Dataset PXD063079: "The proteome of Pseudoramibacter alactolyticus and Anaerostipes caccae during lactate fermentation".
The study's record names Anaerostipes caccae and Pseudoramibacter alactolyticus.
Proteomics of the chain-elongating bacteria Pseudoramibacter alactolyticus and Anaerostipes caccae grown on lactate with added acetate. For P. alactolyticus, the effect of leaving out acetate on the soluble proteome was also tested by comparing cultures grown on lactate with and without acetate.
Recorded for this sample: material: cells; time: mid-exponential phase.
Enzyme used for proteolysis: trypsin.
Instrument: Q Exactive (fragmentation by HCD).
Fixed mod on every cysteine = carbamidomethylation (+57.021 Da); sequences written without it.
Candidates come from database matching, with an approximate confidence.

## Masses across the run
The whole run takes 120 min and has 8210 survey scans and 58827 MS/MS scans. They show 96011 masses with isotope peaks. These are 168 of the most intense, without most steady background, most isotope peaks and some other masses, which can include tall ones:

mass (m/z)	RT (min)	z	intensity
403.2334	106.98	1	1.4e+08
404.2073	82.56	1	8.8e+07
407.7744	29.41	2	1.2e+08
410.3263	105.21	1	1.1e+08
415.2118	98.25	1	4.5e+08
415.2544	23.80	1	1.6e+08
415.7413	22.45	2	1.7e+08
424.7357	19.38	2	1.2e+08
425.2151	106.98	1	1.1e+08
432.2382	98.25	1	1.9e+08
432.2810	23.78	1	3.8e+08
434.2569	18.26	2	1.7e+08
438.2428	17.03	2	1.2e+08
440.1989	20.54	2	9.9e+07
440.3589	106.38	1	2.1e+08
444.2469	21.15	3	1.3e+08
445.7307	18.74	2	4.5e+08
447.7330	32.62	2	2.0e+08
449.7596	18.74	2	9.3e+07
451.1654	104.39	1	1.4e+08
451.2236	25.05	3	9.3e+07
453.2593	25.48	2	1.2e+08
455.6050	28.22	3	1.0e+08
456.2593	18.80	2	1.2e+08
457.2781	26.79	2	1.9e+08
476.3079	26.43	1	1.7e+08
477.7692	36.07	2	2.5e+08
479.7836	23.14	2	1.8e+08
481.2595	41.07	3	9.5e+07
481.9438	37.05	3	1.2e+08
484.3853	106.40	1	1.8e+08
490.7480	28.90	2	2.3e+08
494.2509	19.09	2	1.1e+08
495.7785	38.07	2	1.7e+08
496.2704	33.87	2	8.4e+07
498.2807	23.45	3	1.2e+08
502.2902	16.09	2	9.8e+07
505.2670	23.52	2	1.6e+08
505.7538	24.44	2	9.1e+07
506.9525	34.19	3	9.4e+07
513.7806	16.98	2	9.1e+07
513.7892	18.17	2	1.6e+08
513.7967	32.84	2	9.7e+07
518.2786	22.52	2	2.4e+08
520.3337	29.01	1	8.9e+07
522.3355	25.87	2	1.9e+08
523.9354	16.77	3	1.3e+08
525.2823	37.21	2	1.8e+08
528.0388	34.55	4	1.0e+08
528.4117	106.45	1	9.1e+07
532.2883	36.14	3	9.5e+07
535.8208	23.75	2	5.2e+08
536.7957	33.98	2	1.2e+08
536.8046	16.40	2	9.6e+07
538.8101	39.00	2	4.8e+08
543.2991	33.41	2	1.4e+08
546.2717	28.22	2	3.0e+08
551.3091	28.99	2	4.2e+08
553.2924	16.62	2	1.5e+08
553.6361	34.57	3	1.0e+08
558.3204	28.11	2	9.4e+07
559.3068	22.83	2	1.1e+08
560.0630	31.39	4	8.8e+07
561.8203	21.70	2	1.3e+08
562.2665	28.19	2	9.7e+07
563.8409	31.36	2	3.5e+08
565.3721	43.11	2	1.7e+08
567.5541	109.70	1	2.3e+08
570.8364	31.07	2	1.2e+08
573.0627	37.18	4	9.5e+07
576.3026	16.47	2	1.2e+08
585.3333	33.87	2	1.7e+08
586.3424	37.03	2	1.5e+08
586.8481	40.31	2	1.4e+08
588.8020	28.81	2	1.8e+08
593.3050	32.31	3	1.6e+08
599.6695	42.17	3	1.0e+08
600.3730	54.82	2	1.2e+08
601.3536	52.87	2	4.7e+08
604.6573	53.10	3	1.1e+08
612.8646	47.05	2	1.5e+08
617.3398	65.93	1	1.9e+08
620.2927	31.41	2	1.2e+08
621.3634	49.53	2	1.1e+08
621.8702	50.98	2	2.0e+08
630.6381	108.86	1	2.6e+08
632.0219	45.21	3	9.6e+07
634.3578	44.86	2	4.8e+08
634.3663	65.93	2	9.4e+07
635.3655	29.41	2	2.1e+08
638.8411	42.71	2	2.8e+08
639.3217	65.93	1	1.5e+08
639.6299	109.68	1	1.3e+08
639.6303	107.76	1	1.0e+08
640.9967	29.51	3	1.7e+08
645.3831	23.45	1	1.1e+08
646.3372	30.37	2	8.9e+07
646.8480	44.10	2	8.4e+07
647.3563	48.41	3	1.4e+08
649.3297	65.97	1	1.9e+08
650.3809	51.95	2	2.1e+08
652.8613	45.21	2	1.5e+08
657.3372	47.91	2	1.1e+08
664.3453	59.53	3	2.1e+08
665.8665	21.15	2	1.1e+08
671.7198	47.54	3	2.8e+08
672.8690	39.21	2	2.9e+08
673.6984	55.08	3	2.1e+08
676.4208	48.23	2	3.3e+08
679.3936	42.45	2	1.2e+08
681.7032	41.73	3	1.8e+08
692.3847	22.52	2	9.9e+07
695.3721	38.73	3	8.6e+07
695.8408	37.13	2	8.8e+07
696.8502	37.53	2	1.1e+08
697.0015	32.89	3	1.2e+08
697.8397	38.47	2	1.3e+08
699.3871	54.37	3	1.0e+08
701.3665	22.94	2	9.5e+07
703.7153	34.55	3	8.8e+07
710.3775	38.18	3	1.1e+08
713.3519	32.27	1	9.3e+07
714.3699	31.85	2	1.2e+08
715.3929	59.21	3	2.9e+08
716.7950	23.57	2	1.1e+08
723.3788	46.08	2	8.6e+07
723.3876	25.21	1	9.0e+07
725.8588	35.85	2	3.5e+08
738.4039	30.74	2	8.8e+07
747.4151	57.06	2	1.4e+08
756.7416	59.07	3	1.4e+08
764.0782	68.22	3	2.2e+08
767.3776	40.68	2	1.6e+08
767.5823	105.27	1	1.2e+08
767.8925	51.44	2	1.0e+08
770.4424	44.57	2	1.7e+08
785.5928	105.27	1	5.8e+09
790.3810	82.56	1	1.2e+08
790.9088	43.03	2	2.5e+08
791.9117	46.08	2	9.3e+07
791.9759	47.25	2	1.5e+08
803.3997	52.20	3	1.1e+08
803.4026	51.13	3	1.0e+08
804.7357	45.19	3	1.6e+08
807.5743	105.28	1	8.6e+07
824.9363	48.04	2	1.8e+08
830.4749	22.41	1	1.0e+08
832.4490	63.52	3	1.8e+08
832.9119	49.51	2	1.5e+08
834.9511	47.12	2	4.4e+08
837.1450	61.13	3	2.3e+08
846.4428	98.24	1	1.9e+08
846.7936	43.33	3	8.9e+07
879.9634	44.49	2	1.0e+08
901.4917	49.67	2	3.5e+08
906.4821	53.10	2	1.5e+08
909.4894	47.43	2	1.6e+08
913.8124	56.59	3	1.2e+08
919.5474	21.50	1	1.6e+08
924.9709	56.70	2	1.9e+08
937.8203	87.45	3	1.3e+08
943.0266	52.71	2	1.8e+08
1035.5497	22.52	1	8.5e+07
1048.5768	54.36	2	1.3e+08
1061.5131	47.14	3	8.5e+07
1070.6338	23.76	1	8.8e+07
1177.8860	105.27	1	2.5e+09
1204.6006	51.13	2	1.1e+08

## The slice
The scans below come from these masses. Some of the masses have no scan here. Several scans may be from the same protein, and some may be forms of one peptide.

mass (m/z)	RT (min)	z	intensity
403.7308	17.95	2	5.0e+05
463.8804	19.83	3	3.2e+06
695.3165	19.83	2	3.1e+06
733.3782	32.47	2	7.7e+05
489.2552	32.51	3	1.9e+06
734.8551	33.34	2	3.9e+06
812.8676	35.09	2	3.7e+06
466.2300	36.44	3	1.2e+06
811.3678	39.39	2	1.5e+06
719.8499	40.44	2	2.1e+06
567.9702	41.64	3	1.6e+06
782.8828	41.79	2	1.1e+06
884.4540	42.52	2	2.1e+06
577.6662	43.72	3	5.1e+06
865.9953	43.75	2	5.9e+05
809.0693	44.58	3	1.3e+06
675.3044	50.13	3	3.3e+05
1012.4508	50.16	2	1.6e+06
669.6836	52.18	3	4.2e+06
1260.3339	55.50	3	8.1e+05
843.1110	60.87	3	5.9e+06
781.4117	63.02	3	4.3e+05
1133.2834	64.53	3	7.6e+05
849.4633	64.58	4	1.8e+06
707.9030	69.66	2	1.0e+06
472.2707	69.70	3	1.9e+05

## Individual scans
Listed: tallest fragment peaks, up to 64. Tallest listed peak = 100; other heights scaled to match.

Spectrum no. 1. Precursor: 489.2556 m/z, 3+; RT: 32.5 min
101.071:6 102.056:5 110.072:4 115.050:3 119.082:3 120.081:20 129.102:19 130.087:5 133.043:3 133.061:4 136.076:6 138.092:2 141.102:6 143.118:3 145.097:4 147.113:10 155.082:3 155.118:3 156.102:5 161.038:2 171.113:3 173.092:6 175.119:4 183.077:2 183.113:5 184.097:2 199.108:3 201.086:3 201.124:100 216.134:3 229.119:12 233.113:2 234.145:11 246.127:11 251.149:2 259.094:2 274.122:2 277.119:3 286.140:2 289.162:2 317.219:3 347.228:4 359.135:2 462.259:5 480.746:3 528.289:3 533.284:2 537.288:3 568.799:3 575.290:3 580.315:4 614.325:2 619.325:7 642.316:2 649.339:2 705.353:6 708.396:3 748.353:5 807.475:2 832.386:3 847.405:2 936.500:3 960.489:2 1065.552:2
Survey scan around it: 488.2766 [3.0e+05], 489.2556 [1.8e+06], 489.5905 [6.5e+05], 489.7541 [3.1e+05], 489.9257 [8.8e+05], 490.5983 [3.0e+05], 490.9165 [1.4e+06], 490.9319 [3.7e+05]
ID: DITAEEVKEIYR, confident, 99%
Peaks accounted for:
102.056: imm E
136.076: imm Y
145.097: int(TA-CO)
155.082: int(TA-H2O)
173.092: int(TA)
175.119: y1
183.077: int(AE-H2O)
201.086: int(AE)
201.124: a2
229.119: b2
259.094: int(EE)
533.284: y8++
568.799: y9++
580.315: y4
619.325: y10++
708.396: y5
807.475: y6
936.500: y7
1065.552: y8

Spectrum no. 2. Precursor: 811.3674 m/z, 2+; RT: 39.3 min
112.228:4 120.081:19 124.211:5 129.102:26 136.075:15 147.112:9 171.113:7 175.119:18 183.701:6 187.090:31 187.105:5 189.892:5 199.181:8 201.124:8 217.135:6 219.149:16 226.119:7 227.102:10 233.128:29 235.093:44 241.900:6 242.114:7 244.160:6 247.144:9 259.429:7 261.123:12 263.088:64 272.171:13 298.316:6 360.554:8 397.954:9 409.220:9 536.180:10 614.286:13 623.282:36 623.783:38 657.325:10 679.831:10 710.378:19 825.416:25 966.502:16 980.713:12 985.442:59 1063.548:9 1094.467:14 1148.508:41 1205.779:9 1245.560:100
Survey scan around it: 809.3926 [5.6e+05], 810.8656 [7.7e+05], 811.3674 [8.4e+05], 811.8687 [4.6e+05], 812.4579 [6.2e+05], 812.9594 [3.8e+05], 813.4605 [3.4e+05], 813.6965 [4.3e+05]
ID: MMLPYCDTAYVTR at M+1, confident, 99%
Peaks accounted for:
136.075: imm Y
175.119: y1
201.124: int(VT)
233.128: int(PY-CO)
235.093: a2
261.123: int(PY)
263.088: b2
536.180: int(PYCD)
614.286: y10-H2O++
623.282: y10++
623.783: y10++ M+1
679.831: y11++
710.378: y6
825.416: y7
985.442: y8
1148.508: y9
1245.560: y10

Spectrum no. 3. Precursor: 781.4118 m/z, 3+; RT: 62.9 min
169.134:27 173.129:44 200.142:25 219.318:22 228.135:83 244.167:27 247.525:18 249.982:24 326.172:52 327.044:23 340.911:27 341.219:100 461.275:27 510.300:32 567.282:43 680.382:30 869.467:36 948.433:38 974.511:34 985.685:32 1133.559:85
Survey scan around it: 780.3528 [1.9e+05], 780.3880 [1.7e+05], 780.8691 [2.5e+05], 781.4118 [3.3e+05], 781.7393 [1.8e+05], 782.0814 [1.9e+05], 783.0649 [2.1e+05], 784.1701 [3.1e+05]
ID: GAVLMPDLAIIDPQFTM(ox)TAPPK, tentative, 60%
Peaks accounted for:
200.142: a3
228.135: b3
244.167: y2
326.172: int(PDL)
341.219: b4
567.282: y10++
1133.559: y10

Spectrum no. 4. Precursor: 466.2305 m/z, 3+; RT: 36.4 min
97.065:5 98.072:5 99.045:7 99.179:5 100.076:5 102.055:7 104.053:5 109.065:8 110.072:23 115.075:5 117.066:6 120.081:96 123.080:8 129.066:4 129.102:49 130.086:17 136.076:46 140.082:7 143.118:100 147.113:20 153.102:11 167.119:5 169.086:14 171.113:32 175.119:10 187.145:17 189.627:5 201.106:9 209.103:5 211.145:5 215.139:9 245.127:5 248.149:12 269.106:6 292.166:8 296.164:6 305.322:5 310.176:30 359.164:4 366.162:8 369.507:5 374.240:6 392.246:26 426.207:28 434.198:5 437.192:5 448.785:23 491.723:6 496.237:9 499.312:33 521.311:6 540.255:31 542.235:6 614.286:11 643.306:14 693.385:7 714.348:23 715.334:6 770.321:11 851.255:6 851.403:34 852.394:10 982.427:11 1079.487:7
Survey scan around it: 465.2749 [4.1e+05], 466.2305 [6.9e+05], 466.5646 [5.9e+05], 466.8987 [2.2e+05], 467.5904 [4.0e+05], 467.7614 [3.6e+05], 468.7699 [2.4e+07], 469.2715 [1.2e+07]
ID: AVFPMHAFGEYK, confident, 99%
Peaks accounted for:
102.055: imm E
104.053: imm M
110.072: imm H
120.081: imm F
129.102: y1-H2O
130.086: y1-NH3
136.076: imm Y
143.118: a2
147.113: y1
153.102: b2-H2O
171.113: b2
209.103: int(HA)
245.127: int(FP)
269.106: int(MH)
292.166: y2-H2O
310.176: y2
366.162: int(PMH)
426.207: y7++
491.723: y8++
496.237: y4
540.255: y9++
643.306: y5
714.348: y6
851.403: y7
982.427: y8
1079.487: y9

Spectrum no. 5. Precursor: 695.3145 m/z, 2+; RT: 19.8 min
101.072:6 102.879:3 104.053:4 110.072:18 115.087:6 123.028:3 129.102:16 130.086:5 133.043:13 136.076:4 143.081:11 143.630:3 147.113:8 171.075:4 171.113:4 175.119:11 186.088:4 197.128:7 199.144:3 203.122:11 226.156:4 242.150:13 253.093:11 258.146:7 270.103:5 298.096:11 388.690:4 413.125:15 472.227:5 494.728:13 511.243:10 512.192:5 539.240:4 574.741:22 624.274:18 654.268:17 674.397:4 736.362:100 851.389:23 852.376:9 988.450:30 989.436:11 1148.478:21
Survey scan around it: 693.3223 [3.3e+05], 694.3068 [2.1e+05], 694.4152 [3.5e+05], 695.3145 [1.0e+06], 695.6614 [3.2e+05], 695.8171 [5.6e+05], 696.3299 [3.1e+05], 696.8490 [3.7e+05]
ID: AAVCHDPFSTER, confident, 99%
Peaks accounted for:
110.072: imm H
115.087: a2
133.043: imm C(cam)
143.081: b2
171.113: int(AV)
175.119: y1
242.150: b3
253.093: int(HD)
270.103: int(CH-CO)
298.096: int(CH)
413.125: int(CHD)
494.728: y8++
511.243: a5
512.192: int(VCHD)
539.240: b5
574.741: y9++
624.274: y10++
654.268: b6
736.362: y6
851.389: y7
988.450: y8
1148.478: y9

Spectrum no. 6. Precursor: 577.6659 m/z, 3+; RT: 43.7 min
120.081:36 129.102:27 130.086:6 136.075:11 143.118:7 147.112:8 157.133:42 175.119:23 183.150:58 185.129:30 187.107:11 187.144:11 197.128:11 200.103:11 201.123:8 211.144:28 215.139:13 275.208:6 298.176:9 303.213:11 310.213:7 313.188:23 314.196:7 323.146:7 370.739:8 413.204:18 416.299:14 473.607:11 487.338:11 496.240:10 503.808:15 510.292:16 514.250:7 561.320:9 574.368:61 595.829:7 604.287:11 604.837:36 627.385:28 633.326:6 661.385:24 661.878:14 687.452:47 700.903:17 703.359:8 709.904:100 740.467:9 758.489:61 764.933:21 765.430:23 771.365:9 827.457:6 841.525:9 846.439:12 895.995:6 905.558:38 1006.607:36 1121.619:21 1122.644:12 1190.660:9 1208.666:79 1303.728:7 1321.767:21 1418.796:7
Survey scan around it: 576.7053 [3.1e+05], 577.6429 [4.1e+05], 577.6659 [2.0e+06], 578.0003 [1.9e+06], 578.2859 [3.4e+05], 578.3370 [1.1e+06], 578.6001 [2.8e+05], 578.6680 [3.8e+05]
ID: LAQPLSDTFALSAIKR, confident, 99%
Peaks accounted for:
120.081: imm F
157.133: a2
175.119: y1
183.150: int(PL-CO)
185.129: b2
200.103: int(AQ)
201.123: int(LS)
211.144: int(PL)
298.176: int(PLS)
303.213: y2
313.188: b3
413.204: int(PLSD)
416.299: y3
473.607: y13+++
487.338: y4
503.808: y9++
514.250: int(PLSDT)
561.320: y10++
574.368: y5
595.829: y11-H2O++
604.837: y11++
661.385: y12++
687.452: y6
700.903: y13-H2O++
709.904: y13++
758.489: y7
764.933: y14-H2O++
765.430: y14-H2O++ M+1
905.558: y8
1006.607: y9
1190.660: y11-H2O
1208.666: y11
1303.728: y12-H2O
1418.796: y13

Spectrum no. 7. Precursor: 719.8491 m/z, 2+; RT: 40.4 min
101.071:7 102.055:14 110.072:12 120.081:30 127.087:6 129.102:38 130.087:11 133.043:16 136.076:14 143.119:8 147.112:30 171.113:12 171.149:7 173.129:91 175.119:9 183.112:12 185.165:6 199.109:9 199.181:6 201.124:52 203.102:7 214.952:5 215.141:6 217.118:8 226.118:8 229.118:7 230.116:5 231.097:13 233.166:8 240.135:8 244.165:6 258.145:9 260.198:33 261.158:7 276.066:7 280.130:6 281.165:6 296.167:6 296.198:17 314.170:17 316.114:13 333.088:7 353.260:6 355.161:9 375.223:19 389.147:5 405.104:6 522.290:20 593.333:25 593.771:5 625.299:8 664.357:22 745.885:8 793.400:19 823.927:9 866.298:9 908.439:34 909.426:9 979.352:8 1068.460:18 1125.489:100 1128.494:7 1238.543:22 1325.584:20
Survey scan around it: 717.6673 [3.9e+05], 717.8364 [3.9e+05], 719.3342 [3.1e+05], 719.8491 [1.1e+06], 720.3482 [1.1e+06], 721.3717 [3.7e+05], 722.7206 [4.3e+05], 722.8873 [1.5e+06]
ID: ISLGCDEAAFDLK, confident, 99%
Peaks accounted for:
102.055: imm E
120.081: imm F
129.102: y1-H2O
130.087: y1-NH3
133.043: imm C(cam)
143.119: int(LG-CO)
147.112: y1
171.113: int(LG)
173.129: a2
183.112: b2-H2O
201.124: b2
229.118: int(DL)
240.135: int(SLG-H2O)
258.145: int(SLG)
260.198: y2
276.066: int(CD)
296.198: b3-H2O
316.114: int(DEA)
333.088: int(GCD)
375.223: y3
405.104: int(CDE)
522.290: y4
593.333: y5
664.357: y6
793.400: y7
908.439: y8
1068.460: y9
1125.489: y10
1325.584: y12

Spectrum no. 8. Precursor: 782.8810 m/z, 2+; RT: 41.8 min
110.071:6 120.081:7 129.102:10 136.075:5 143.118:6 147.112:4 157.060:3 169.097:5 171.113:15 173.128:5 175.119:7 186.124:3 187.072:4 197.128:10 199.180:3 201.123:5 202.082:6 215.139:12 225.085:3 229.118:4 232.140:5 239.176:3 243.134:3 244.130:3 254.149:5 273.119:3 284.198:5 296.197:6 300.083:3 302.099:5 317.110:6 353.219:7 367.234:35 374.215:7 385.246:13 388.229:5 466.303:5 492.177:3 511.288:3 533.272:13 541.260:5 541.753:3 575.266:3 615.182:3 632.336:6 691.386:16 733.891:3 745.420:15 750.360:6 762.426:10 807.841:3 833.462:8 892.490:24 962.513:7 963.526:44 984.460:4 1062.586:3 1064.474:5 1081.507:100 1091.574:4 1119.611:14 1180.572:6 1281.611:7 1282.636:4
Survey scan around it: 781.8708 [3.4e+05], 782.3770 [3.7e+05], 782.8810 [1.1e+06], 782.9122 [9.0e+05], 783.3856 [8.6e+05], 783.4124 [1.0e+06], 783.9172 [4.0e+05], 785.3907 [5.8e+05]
ID: SNDEGVAFLVTAEGR, fairly confident, 90%
Peaks accounted for:
120.081: imm F
175.119: y1
202.082: b2
232.140: y2
300.083: b3-NH3
302.099: int(DEG)
317.110: b3
385.246: int(LVTA)
533.272: y5
632.336: y6
745.420: y7
892.490: y8
963.526: y9
1062.586: y10
1119.611: y11

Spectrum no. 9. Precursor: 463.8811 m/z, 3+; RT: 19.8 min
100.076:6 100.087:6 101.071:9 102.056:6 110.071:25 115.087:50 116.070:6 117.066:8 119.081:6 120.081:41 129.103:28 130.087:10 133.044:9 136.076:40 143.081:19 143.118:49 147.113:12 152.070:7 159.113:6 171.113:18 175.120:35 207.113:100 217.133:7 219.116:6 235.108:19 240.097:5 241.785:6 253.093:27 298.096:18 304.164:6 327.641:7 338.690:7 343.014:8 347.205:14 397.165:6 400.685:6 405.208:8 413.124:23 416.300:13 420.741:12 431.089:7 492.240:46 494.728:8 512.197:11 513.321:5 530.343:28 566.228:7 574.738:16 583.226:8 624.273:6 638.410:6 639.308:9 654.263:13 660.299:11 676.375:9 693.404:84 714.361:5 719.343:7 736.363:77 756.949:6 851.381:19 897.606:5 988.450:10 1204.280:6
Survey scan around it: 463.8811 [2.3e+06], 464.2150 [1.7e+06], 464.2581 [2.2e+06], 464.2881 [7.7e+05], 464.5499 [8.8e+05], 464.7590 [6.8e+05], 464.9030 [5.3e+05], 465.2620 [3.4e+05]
The same neutral mass as scan 5, at another charge and at about the same time. The peaks in common include that scan's b6, y1, y6, y7, y8, y8++, y9++ and y10++.
ID: AAVCHDPFSTER, confident, 99%
Peaks accounted for:
102.056: imm E
110.071: imm H
115.087: a2
120.081: imm F
133.044: imm C(cam)
143.081: b2
175.120: y1
304.164: y2
327.641: b6++
397.165: int(VCH)
405.208: y3
413.124: int(CHD)
492.240: y4
494.728: y8++
566.228: y9-NH3++
574.738: y9++
624.273: y10++
639.308: y5
654.263: b6
719.343: y6-NH3
736.363: y6
851.381: y7
988.450: y8

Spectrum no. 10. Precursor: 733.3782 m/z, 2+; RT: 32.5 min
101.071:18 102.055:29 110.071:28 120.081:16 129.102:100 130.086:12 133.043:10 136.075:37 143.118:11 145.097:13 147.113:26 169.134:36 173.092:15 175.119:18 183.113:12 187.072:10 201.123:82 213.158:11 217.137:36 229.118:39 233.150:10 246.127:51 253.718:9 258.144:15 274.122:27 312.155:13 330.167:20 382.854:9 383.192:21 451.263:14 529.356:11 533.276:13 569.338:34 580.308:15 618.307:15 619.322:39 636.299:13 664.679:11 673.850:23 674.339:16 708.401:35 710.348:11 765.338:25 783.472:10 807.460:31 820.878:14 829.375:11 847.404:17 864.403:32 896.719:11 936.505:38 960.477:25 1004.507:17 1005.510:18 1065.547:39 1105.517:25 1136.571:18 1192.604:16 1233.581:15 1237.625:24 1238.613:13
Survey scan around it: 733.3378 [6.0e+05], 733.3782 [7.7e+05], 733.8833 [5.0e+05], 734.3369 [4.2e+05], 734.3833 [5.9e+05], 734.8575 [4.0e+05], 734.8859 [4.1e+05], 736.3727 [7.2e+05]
The same neutral mass as scan 1, at another charge and at about the same time. The peaks in common include scan 1's y1, y4, y5, y6, y7, y8, y8++ and y10++.
ID: DITAEEVKEIYR, fairly confident, 90%
Peaks accounted for:
102.055: imm E
136.075: imm Y
175.119: y1
201.123: a2
229.118: b2
312.155: b3-H2O
330.167: b3
383.192: b4-H2O
451.263: y3
533.276: y8++
580.308: y4
619.322: y10++
708.401: y5
807.460: y6
936.505: y7
1065.547: y8
1136.571: y9
1237.625: y10

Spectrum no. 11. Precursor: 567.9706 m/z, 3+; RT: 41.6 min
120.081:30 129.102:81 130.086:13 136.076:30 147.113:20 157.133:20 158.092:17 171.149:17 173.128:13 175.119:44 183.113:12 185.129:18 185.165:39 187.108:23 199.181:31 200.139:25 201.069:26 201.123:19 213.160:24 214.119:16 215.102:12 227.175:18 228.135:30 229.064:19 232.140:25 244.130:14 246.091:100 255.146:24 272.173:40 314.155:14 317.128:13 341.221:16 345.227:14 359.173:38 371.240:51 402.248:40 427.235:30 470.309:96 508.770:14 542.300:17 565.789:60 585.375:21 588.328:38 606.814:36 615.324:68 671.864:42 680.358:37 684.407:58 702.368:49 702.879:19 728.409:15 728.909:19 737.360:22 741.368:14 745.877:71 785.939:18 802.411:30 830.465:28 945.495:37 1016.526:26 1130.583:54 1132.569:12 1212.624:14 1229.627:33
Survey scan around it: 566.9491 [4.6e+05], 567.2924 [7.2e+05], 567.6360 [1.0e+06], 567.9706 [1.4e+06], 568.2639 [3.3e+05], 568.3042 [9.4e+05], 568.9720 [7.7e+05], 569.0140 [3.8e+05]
ID: MNLIVNADKNWGIGR at M+1, confident, 99%
Peaks accounted for:
158.092: y1-NH3
175.119: y1
185.165: int(IV-CO)
199.181: int(LI-CO)
200.139: int(NL-CO)
213.160: int(IV)
214.119: int(VN)
227.175: int(LI)
228.135: int(NL)
229.064: b2-NH3
232.140: y2
244.130: int(DK)
246.091: b2
341.221: int(NLI)
345.227: y3
359.173: b3
402.248: y4
508.770: y9++
565.789: y10++
588.328: y5
606.814: y11-NH3++
615.324: y11++
671.864: y12++
702.368: y6
728.409: y13++
728.909: y13++ M+1
830.465: y7
945.495: y8
1016.526: y9
1130.583: y10
1212.624: y11-NH3
1229.627: y11

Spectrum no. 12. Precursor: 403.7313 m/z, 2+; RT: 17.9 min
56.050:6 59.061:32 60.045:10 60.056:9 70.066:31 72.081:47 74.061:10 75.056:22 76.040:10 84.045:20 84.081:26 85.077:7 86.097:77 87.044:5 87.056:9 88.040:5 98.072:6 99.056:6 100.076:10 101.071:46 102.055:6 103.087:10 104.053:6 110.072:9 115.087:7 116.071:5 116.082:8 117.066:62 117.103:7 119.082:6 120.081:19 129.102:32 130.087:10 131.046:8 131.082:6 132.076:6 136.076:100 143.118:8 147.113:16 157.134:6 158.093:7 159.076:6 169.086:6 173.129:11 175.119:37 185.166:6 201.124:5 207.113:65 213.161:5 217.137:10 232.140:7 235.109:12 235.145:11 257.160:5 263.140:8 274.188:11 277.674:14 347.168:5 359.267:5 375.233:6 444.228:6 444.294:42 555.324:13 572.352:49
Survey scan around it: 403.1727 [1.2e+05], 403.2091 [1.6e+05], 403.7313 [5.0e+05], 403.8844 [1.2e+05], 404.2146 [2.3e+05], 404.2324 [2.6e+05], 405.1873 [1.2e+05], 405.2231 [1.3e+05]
ID: AYQGIVR, fairly confident, 85%
Peaks accounted for:
72.081: imm V
84.045: imm Q-NH3
86.097: imm L/I
101.071: imm Q
136.076: imm Y
158.093: y1-NH3
175.119: y1
185.166: int(IV-CO)
207.113: a2
213.161: int(IV)
235.109: b2
257.160: y2-NH3
274.188: y2
444.294: y4
555.324: y5-NH3
572.352: y5

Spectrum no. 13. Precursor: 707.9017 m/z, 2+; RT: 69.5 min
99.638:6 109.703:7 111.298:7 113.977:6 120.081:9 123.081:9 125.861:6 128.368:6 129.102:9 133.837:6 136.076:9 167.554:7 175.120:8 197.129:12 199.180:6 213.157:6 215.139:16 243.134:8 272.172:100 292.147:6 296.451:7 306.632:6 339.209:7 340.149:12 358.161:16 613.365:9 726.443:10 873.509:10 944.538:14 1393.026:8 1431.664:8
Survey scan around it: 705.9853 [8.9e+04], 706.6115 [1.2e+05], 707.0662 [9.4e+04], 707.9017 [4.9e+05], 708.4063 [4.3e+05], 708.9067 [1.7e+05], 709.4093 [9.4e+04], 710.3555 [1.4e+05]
ID: EIDLAFLLLDPR, confident, 99%
Peaks accounted for:
120.081: imm F
175.120: y1
215.139: a2
243.134: b2
272.172: y2
340.149: b3-H2O
358.161: b3
613.365: y5
726.443: y6
873.509: y7
944.538: y8

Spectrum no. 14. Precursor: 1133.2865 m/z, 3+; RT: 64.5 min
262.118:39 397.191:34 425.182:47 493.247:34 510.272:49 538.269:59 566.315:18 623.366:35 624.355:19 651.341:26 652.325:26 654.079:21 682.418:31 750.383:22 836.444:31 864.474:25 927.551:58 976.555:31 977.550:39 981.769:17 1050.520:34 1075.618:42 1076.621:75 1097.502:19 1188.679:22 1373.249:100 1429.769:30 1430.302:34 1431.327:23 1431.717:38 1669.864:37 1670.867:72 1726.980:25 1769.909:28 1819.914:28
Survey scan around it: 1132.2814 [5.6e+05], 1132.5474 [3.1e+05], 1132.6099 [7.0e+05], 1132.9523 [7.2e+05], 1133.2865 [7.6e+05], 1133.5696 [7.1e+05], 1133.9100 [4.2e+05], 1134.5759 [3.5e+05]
ID: GGFYILPSSIHEVLLVPEKEGSDPAALSELVK at M+3, tentative, 60%
Peaks accounted for:
262.118: b3
425.182: b4
510.272: a5
538.269: b5
927.551: y9
1669.864: y16
1670.867: y16 M+1

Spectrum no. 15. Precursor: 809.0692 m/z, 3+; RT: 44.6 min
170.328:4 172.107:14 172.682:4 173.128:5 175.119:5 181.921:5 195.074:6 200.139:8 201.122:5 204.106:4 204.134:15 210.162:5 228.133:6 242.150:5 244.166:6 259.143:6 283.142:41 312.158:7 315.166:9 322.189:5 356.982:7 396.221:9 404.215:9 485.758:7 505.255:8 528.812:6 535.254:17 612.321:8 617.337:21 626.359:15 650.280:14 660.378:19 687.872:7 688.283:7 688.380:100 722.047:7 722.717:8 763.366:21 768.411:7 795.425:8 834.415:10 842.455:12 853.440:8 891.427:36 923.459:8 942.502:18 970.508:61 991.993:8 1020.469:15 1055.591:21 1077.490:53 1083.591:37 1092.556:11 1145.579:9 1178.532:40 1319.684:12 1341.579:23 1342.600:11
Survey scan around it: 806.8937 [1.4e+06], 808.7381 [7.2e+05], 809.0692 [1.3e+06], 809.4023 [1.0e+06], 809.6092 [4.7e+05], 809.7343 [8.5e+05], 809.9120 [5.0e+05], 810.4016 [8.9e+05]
ID: AREFIAPGQIYTGEGALDMAEGK at M+1, confident, 99%
Peaks accounted for:
204.134: y2
242.150: int(QI)
283.142: int(PGQ)
315.166: y3-H2O
404.215: y4
485.758: b9++
535.254: y5
617.337: b5
650.280: y6
660.378: a6
688.380: b6
763.366: y7
768.411: b7-NH3
834.415: y8
842.455: b8
891.427: y9
970.508: b9
1020.469: y10
1077.490: y11
1083.591: b10
1178.532: y12
1341.579: y13

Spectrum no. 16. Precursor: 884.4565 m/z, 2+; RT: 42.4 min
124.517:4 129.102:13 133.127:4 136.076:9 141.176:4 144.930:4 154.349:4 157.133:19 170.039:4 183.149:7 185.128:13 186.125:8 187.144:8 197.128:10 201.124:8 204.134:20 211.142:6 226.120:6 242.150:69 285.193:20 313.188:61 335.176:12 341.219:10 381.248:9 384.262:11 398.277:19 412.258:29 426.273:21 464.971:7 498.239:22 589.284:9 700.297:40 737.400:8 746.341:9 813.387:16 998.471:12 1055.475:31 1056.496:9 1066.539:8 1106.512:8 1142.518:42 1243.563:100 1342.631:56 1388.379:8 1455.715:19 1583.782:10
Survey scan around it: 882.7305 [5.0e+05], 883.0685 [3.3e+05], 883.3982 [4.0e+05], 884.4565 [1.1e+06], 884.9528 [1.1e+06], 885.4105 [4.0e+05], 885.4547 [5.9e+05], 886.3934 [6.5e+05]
ID: AIGALVTSGGQISDYMGK, confident, 99%
Peaks accounted for:
129.102: y1-H2O
136.076: imm Y
157.133: a2
185.128: b2
186.125: y2-H2O
201.124: int(VT)
204.134: y2
242.150: b3
285.193: a4
313.188: b4
335.176: y3
341.219: int(GALV)
398.277: a5
426.273: b5
498.239: y4
700.297: y6
813.387: y7
998.471: y9
1055.475: y10
1142.518: y11
1243.563: y12
1342.631: y13
1455.715: y14
1583.782: y16

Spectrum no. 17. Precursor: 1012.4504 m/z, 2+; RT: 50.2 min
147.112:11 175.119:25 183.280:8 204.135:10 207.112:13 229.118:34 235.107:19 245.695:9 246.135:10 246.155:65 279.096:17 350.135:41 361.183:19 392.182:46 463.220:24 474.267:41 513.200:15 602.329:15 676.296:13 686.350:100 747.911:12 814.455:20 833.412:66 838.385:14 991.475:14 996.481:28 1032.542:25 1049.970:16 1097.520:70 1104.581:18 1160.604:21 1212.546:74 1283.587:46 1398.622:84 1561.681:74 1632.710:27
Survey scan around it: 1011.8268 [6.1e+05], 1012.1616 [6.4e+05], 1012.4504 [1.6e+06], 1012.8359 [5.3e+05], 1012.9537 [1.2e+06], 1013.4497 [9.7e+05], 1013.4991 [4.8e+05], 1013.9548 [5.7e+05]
ID: LDYAYDADTYFPDLDAR, confident, 99%
Peaks accounted for:
175.119: y1
207.112: int(YA-CO)
229.118: b2
235.107: int(YA)
246.155: y2
279.096: int(DY)
350.135: int(DYA)
361.183: y3
392.182: b3
463.220: b4
474.267: y4
513.200: int(DYAY)
686.350: y6
833.412: y7
996.481: y8
1097.520: y9
1212.546: y10
1283.587: y11
1398.622: y12
1561.681: y13
1632.710: y14

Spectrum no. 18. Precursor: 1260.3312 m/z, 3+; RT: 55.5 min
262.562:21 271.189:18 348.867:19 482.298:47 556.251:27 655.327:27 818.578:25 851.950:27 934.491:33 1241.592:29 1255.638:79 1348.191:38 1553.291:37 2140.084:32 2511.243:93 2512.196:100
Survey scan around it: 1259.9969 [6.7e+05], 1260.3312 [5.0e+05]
ID: VITEETPTLVAIPTTAGTGSEATQFTIITDTKNDIK at M+2, doubtful, 30%; VITEETPTLVAIPTTAGTGSEATQ(deam)FTIITDTKNDIK at M+1, doubtful, 20%; VITEETPTLVAIPTTAGTGSEATQFTIITDTKN(deam)DIK at M+1, doubtful, 5%
Fragments explained for the leading candidate:
482.298: int(PTLVA)
655.327: b6-H2O
934.491: y8
1255.638: y24++
2140.084: b22

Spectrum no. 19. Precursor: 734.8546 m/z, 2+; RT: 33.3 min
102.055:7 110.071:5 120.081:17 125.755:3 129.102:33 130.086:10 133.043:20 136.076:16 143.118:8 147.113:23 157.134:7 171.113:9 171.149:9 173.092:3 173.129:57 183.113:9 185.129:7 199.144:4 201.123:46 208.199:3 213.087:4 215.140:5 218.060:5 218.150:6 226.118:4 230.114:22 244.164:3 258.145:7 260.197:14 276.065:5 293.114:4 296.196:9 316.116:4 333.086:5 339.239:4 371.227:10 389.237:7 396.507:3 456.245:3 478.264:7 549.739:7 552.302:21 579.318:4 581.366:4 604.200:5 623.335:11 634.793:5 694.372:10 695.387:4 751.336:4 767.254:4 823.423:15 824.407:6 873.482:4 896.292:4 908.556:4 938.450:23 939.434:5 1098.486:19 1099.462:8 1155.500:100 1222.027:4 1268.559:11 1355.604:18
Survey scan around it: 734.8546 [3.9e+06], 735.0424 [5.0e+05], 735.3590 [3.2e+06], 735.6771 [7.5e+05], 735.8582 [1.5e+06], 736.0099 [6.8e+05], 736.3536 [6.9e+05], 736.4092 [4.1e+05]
ID: ISIGCDEAAYELK, confident, 99%
Peaks accounted for:
102.055: imm E
129.102: y1-H2O
130.086: y1-NH3
133.043: imm C(cam)
136.076: imm Y
143.118: int(IG-CO)
147.113: y1
171.113: int(IG)
173.129: a2
183.113: b2-H2O
201.123: b2
218.060: int(GC)
258.145: int(SIG)
260.197: y2
276.065: int(CD)
293.114: int(YE)
296.196: b3-H2O
316.116: int(DEA)
333.086: int(GCD)
371.227: b4
389.237: y3
549.739: y9++
552.302: y4
623.335: y5
634.793: y11++
694.372: y6
823.423: y7
938.450: y8
1098.486: y9
1155.500: y10
1268.559: y11
1355.604: y12

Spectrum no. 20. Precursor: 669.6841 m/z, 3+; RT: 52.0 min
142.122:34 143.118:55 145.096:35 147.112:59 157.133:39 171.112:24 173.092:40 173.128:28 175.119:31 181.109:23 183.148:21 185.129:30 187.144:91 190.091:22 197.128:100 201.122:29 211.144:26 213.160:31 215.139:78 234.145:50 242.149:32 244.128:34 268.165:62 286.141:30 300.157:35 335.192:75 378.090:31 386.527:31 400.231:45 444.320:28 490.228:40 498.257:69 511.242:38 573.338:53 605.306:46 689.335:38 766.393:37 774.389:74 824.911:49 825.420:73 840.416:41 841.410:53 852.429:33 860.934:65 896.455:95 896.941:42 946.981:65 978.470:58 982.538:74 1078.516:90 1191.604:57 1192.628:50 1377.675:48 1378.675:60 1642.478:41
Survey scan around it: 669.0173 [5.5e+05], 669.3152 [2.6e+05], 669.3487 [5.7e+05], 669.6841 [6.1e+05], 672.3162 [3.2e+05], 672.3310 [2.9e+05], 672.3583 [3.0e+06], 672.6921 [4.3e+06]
ID: ITAATGLDALTHAAEAYTSK at M+2, confident, 99%
Peaks accounted for:
147.112: y1
187.144: a2
197.128: b2-H2O
215.139: b2
234.145: y2
244.128: int(TAA)
268.165: b3-H2O
286.141: int(GLD)
300.157: int(LDA)
335.192: y3
498.257: y4
689.335: y13++
774.389: y15++
824.911: y16++
825.420: y16++ M+1
840.416: y8
1078.516: y10
1191.604: y11
1377.675: y13
1378.675: y13 M+1

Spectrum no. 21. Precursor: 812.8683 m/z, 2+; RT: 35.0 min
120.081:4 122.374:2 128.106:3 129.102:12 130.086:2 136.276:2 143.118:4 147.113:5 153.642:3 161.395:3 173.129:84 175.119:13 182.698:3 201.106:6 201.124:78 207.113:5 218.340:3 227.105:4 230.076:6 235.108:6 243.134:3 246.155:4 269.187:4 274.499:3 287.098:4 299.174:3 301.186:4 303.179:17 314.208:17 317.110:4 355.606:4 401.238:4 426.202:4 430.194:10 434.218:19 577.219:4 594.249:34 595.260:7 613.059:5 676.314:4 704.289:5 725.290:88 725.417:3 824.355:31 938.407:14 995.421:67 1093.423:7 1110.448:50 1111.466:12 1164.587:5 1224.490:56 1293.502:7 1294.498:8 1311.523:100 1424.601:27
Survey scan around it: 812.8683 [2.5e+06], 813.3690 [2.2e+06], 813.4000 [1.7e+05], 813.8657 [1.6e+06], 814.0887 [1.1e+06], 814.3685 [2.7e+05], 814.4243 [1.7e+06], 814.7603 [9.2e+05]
ID: SILSNDGNVMCMGAR, confident, 99%
Peaks accounted for:
173.129: a2
175.119: y1
201.124: b2
230.076: int(ND)
246.155: y2
287.098: int(NDG)
303.179: y3
314.208: b3
317.110: int(SND)
401.238: b4
430.194: int(LSND)
434.218: y4
577.219: y5-NH3
594.249: y5
704.289: y13-NH3++
725.290: y6
824.355: y7
938.407: y8
995.421: y9
1093.423: y10-NH3
1110.448: y10
1224.490: y11
1293.502: y12-H2O
1294.498: y12-NH3
1311.523: y12
1424.601: y13

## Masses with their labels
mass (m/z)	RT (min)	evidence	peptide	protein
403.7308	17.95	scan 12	AYQGIVR	Metal-dependent hydrolase (B0MA80)
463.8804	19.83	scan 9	AAVCHDPFSTER	rpiB
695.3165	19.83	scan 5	AAVCHDPFSTER	rpiB
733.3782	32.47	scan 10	DITAEEVKEIYR	Alcohol dehydrogenase, iron-dependent (B0MIN3)
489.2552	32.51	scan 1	DITAEEVKEIYR	Alcohol dehydrogenase, iron-dependent (B0MIN3)
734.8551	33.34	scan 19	ISIGCDEAAYELK	rpiB
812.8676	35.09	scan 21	SILSNDGNVMCMGAR	rpiB
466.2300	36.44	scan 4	AVFPMHAFGEYK	Metal-dependent hydrolase (B0MA80)
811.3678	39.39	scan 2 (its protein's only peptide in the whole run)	MMLPYCDTAYVTR at M+1	folA (rests on one peptide)
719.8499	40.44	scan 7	ISLGCDEAAFDLK	a variant or close relative of rpiB
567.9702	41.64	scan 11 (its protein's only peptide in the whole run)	MNLIVNADKNWGIGR at M+1	folA (rests on one peptide)
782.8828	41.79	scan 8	SNDEGVAFLVTAEGR	Metal-dependent hydrolase (B0MA80)
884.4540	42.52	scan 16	AIGALVTSGGQISDYMGK	Alcohol dehydrogenase, iron-dependent (B0MIN3)
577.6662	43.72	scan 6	LAQPLSDTFALSAIKR	Alcohol dehydrogenase, iron-dependent (B0MIN3)
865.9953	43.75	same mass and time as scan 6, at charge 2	LAQPLSDTFALSAIKR	Alcohol dehydrogenase, iron-dependent (B0MIN3)
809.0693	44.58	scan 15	AREFIAPGQIYTGEGALDMAEGK at M+1	Alcohol dehydrogenase, iron-dependent (B0MIN3)
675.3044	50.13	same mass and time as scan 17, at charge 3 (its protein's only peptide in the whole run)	LDYAYDADTYFPDLDAR	folA (rests on one peptide)
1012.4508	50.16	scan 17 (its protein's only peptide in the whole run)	LDYAYDADTYFPDLDAR	folA (rests on one peptide)
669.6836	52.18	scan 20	ITAATGLDALTHAAEAYTSK at M+2	Alcohol dehydrogenase, iron-dependent (B0MIN3)
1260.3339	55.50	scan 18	VITEETPTLVAIPTTAGTGSEATQFTIITDTKNDIK at M+2 (only a guess)	Alcohol dehydrogenase, iron-dependent (B0MIN3), if the peptide is right
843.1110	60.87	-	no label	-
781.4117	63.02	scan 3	GAVLMPDLAIIDPQFTM(ox)TAPPK (uncertain)	Alcohol dehydrogenase, iron-dependent (B0MIN3), if the peptide is right
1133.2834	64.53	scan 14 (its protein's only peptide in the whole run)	GGFYILPSSIHEVLLVPEKEGSDPAALSELVK at M+3 (uncertain)	Uncharacterized protein (B0M931), if the peptide is right (rests on one peptide)
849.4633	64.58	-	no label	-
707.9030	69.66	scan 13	EIDLAFLLLDPR	Metal-dependent hydrolase (B0MA80)
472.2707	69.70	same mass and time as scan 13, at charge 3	EIDLAFLLLDPR	Metal-dependent hydrolase (B0MA80)

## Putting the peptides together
- Scans 1, 6, 10, 15, 16 and 20: 5 peptides of Alcohol dehydrogenase, iron-dependent (ANACAC_03488, B0MIN3, Anaerostipes caccae). These scans cover residues 2-24, 104-121, 184-219 and 369-380 of its 383 residues. Scans 3 and 18 may belong here too.
- Scans 2, 11 and 17: 3 peptides of Dihydrofolate reductase (folA, B0M928, Anaerostipes caccae). These scans cover residues 1-15 and 106-135 of its 165 residues.
- Scans 4, 8, 12 and 13: 4 peptides of Metal-dependent hydrolase (ANACAC_00454, B0MA80, Anaerostipes caccae). These scans cover residues 101-115, 154-165, 185-196 and 209-215 of its 226 residues.
- Scans 5, 7, 9, 19 and 21: 4 peptides of Ribose-5-phosphate isomerase B (rpiB, B0MG79, Anaerostipes caccae) or of its close relatives.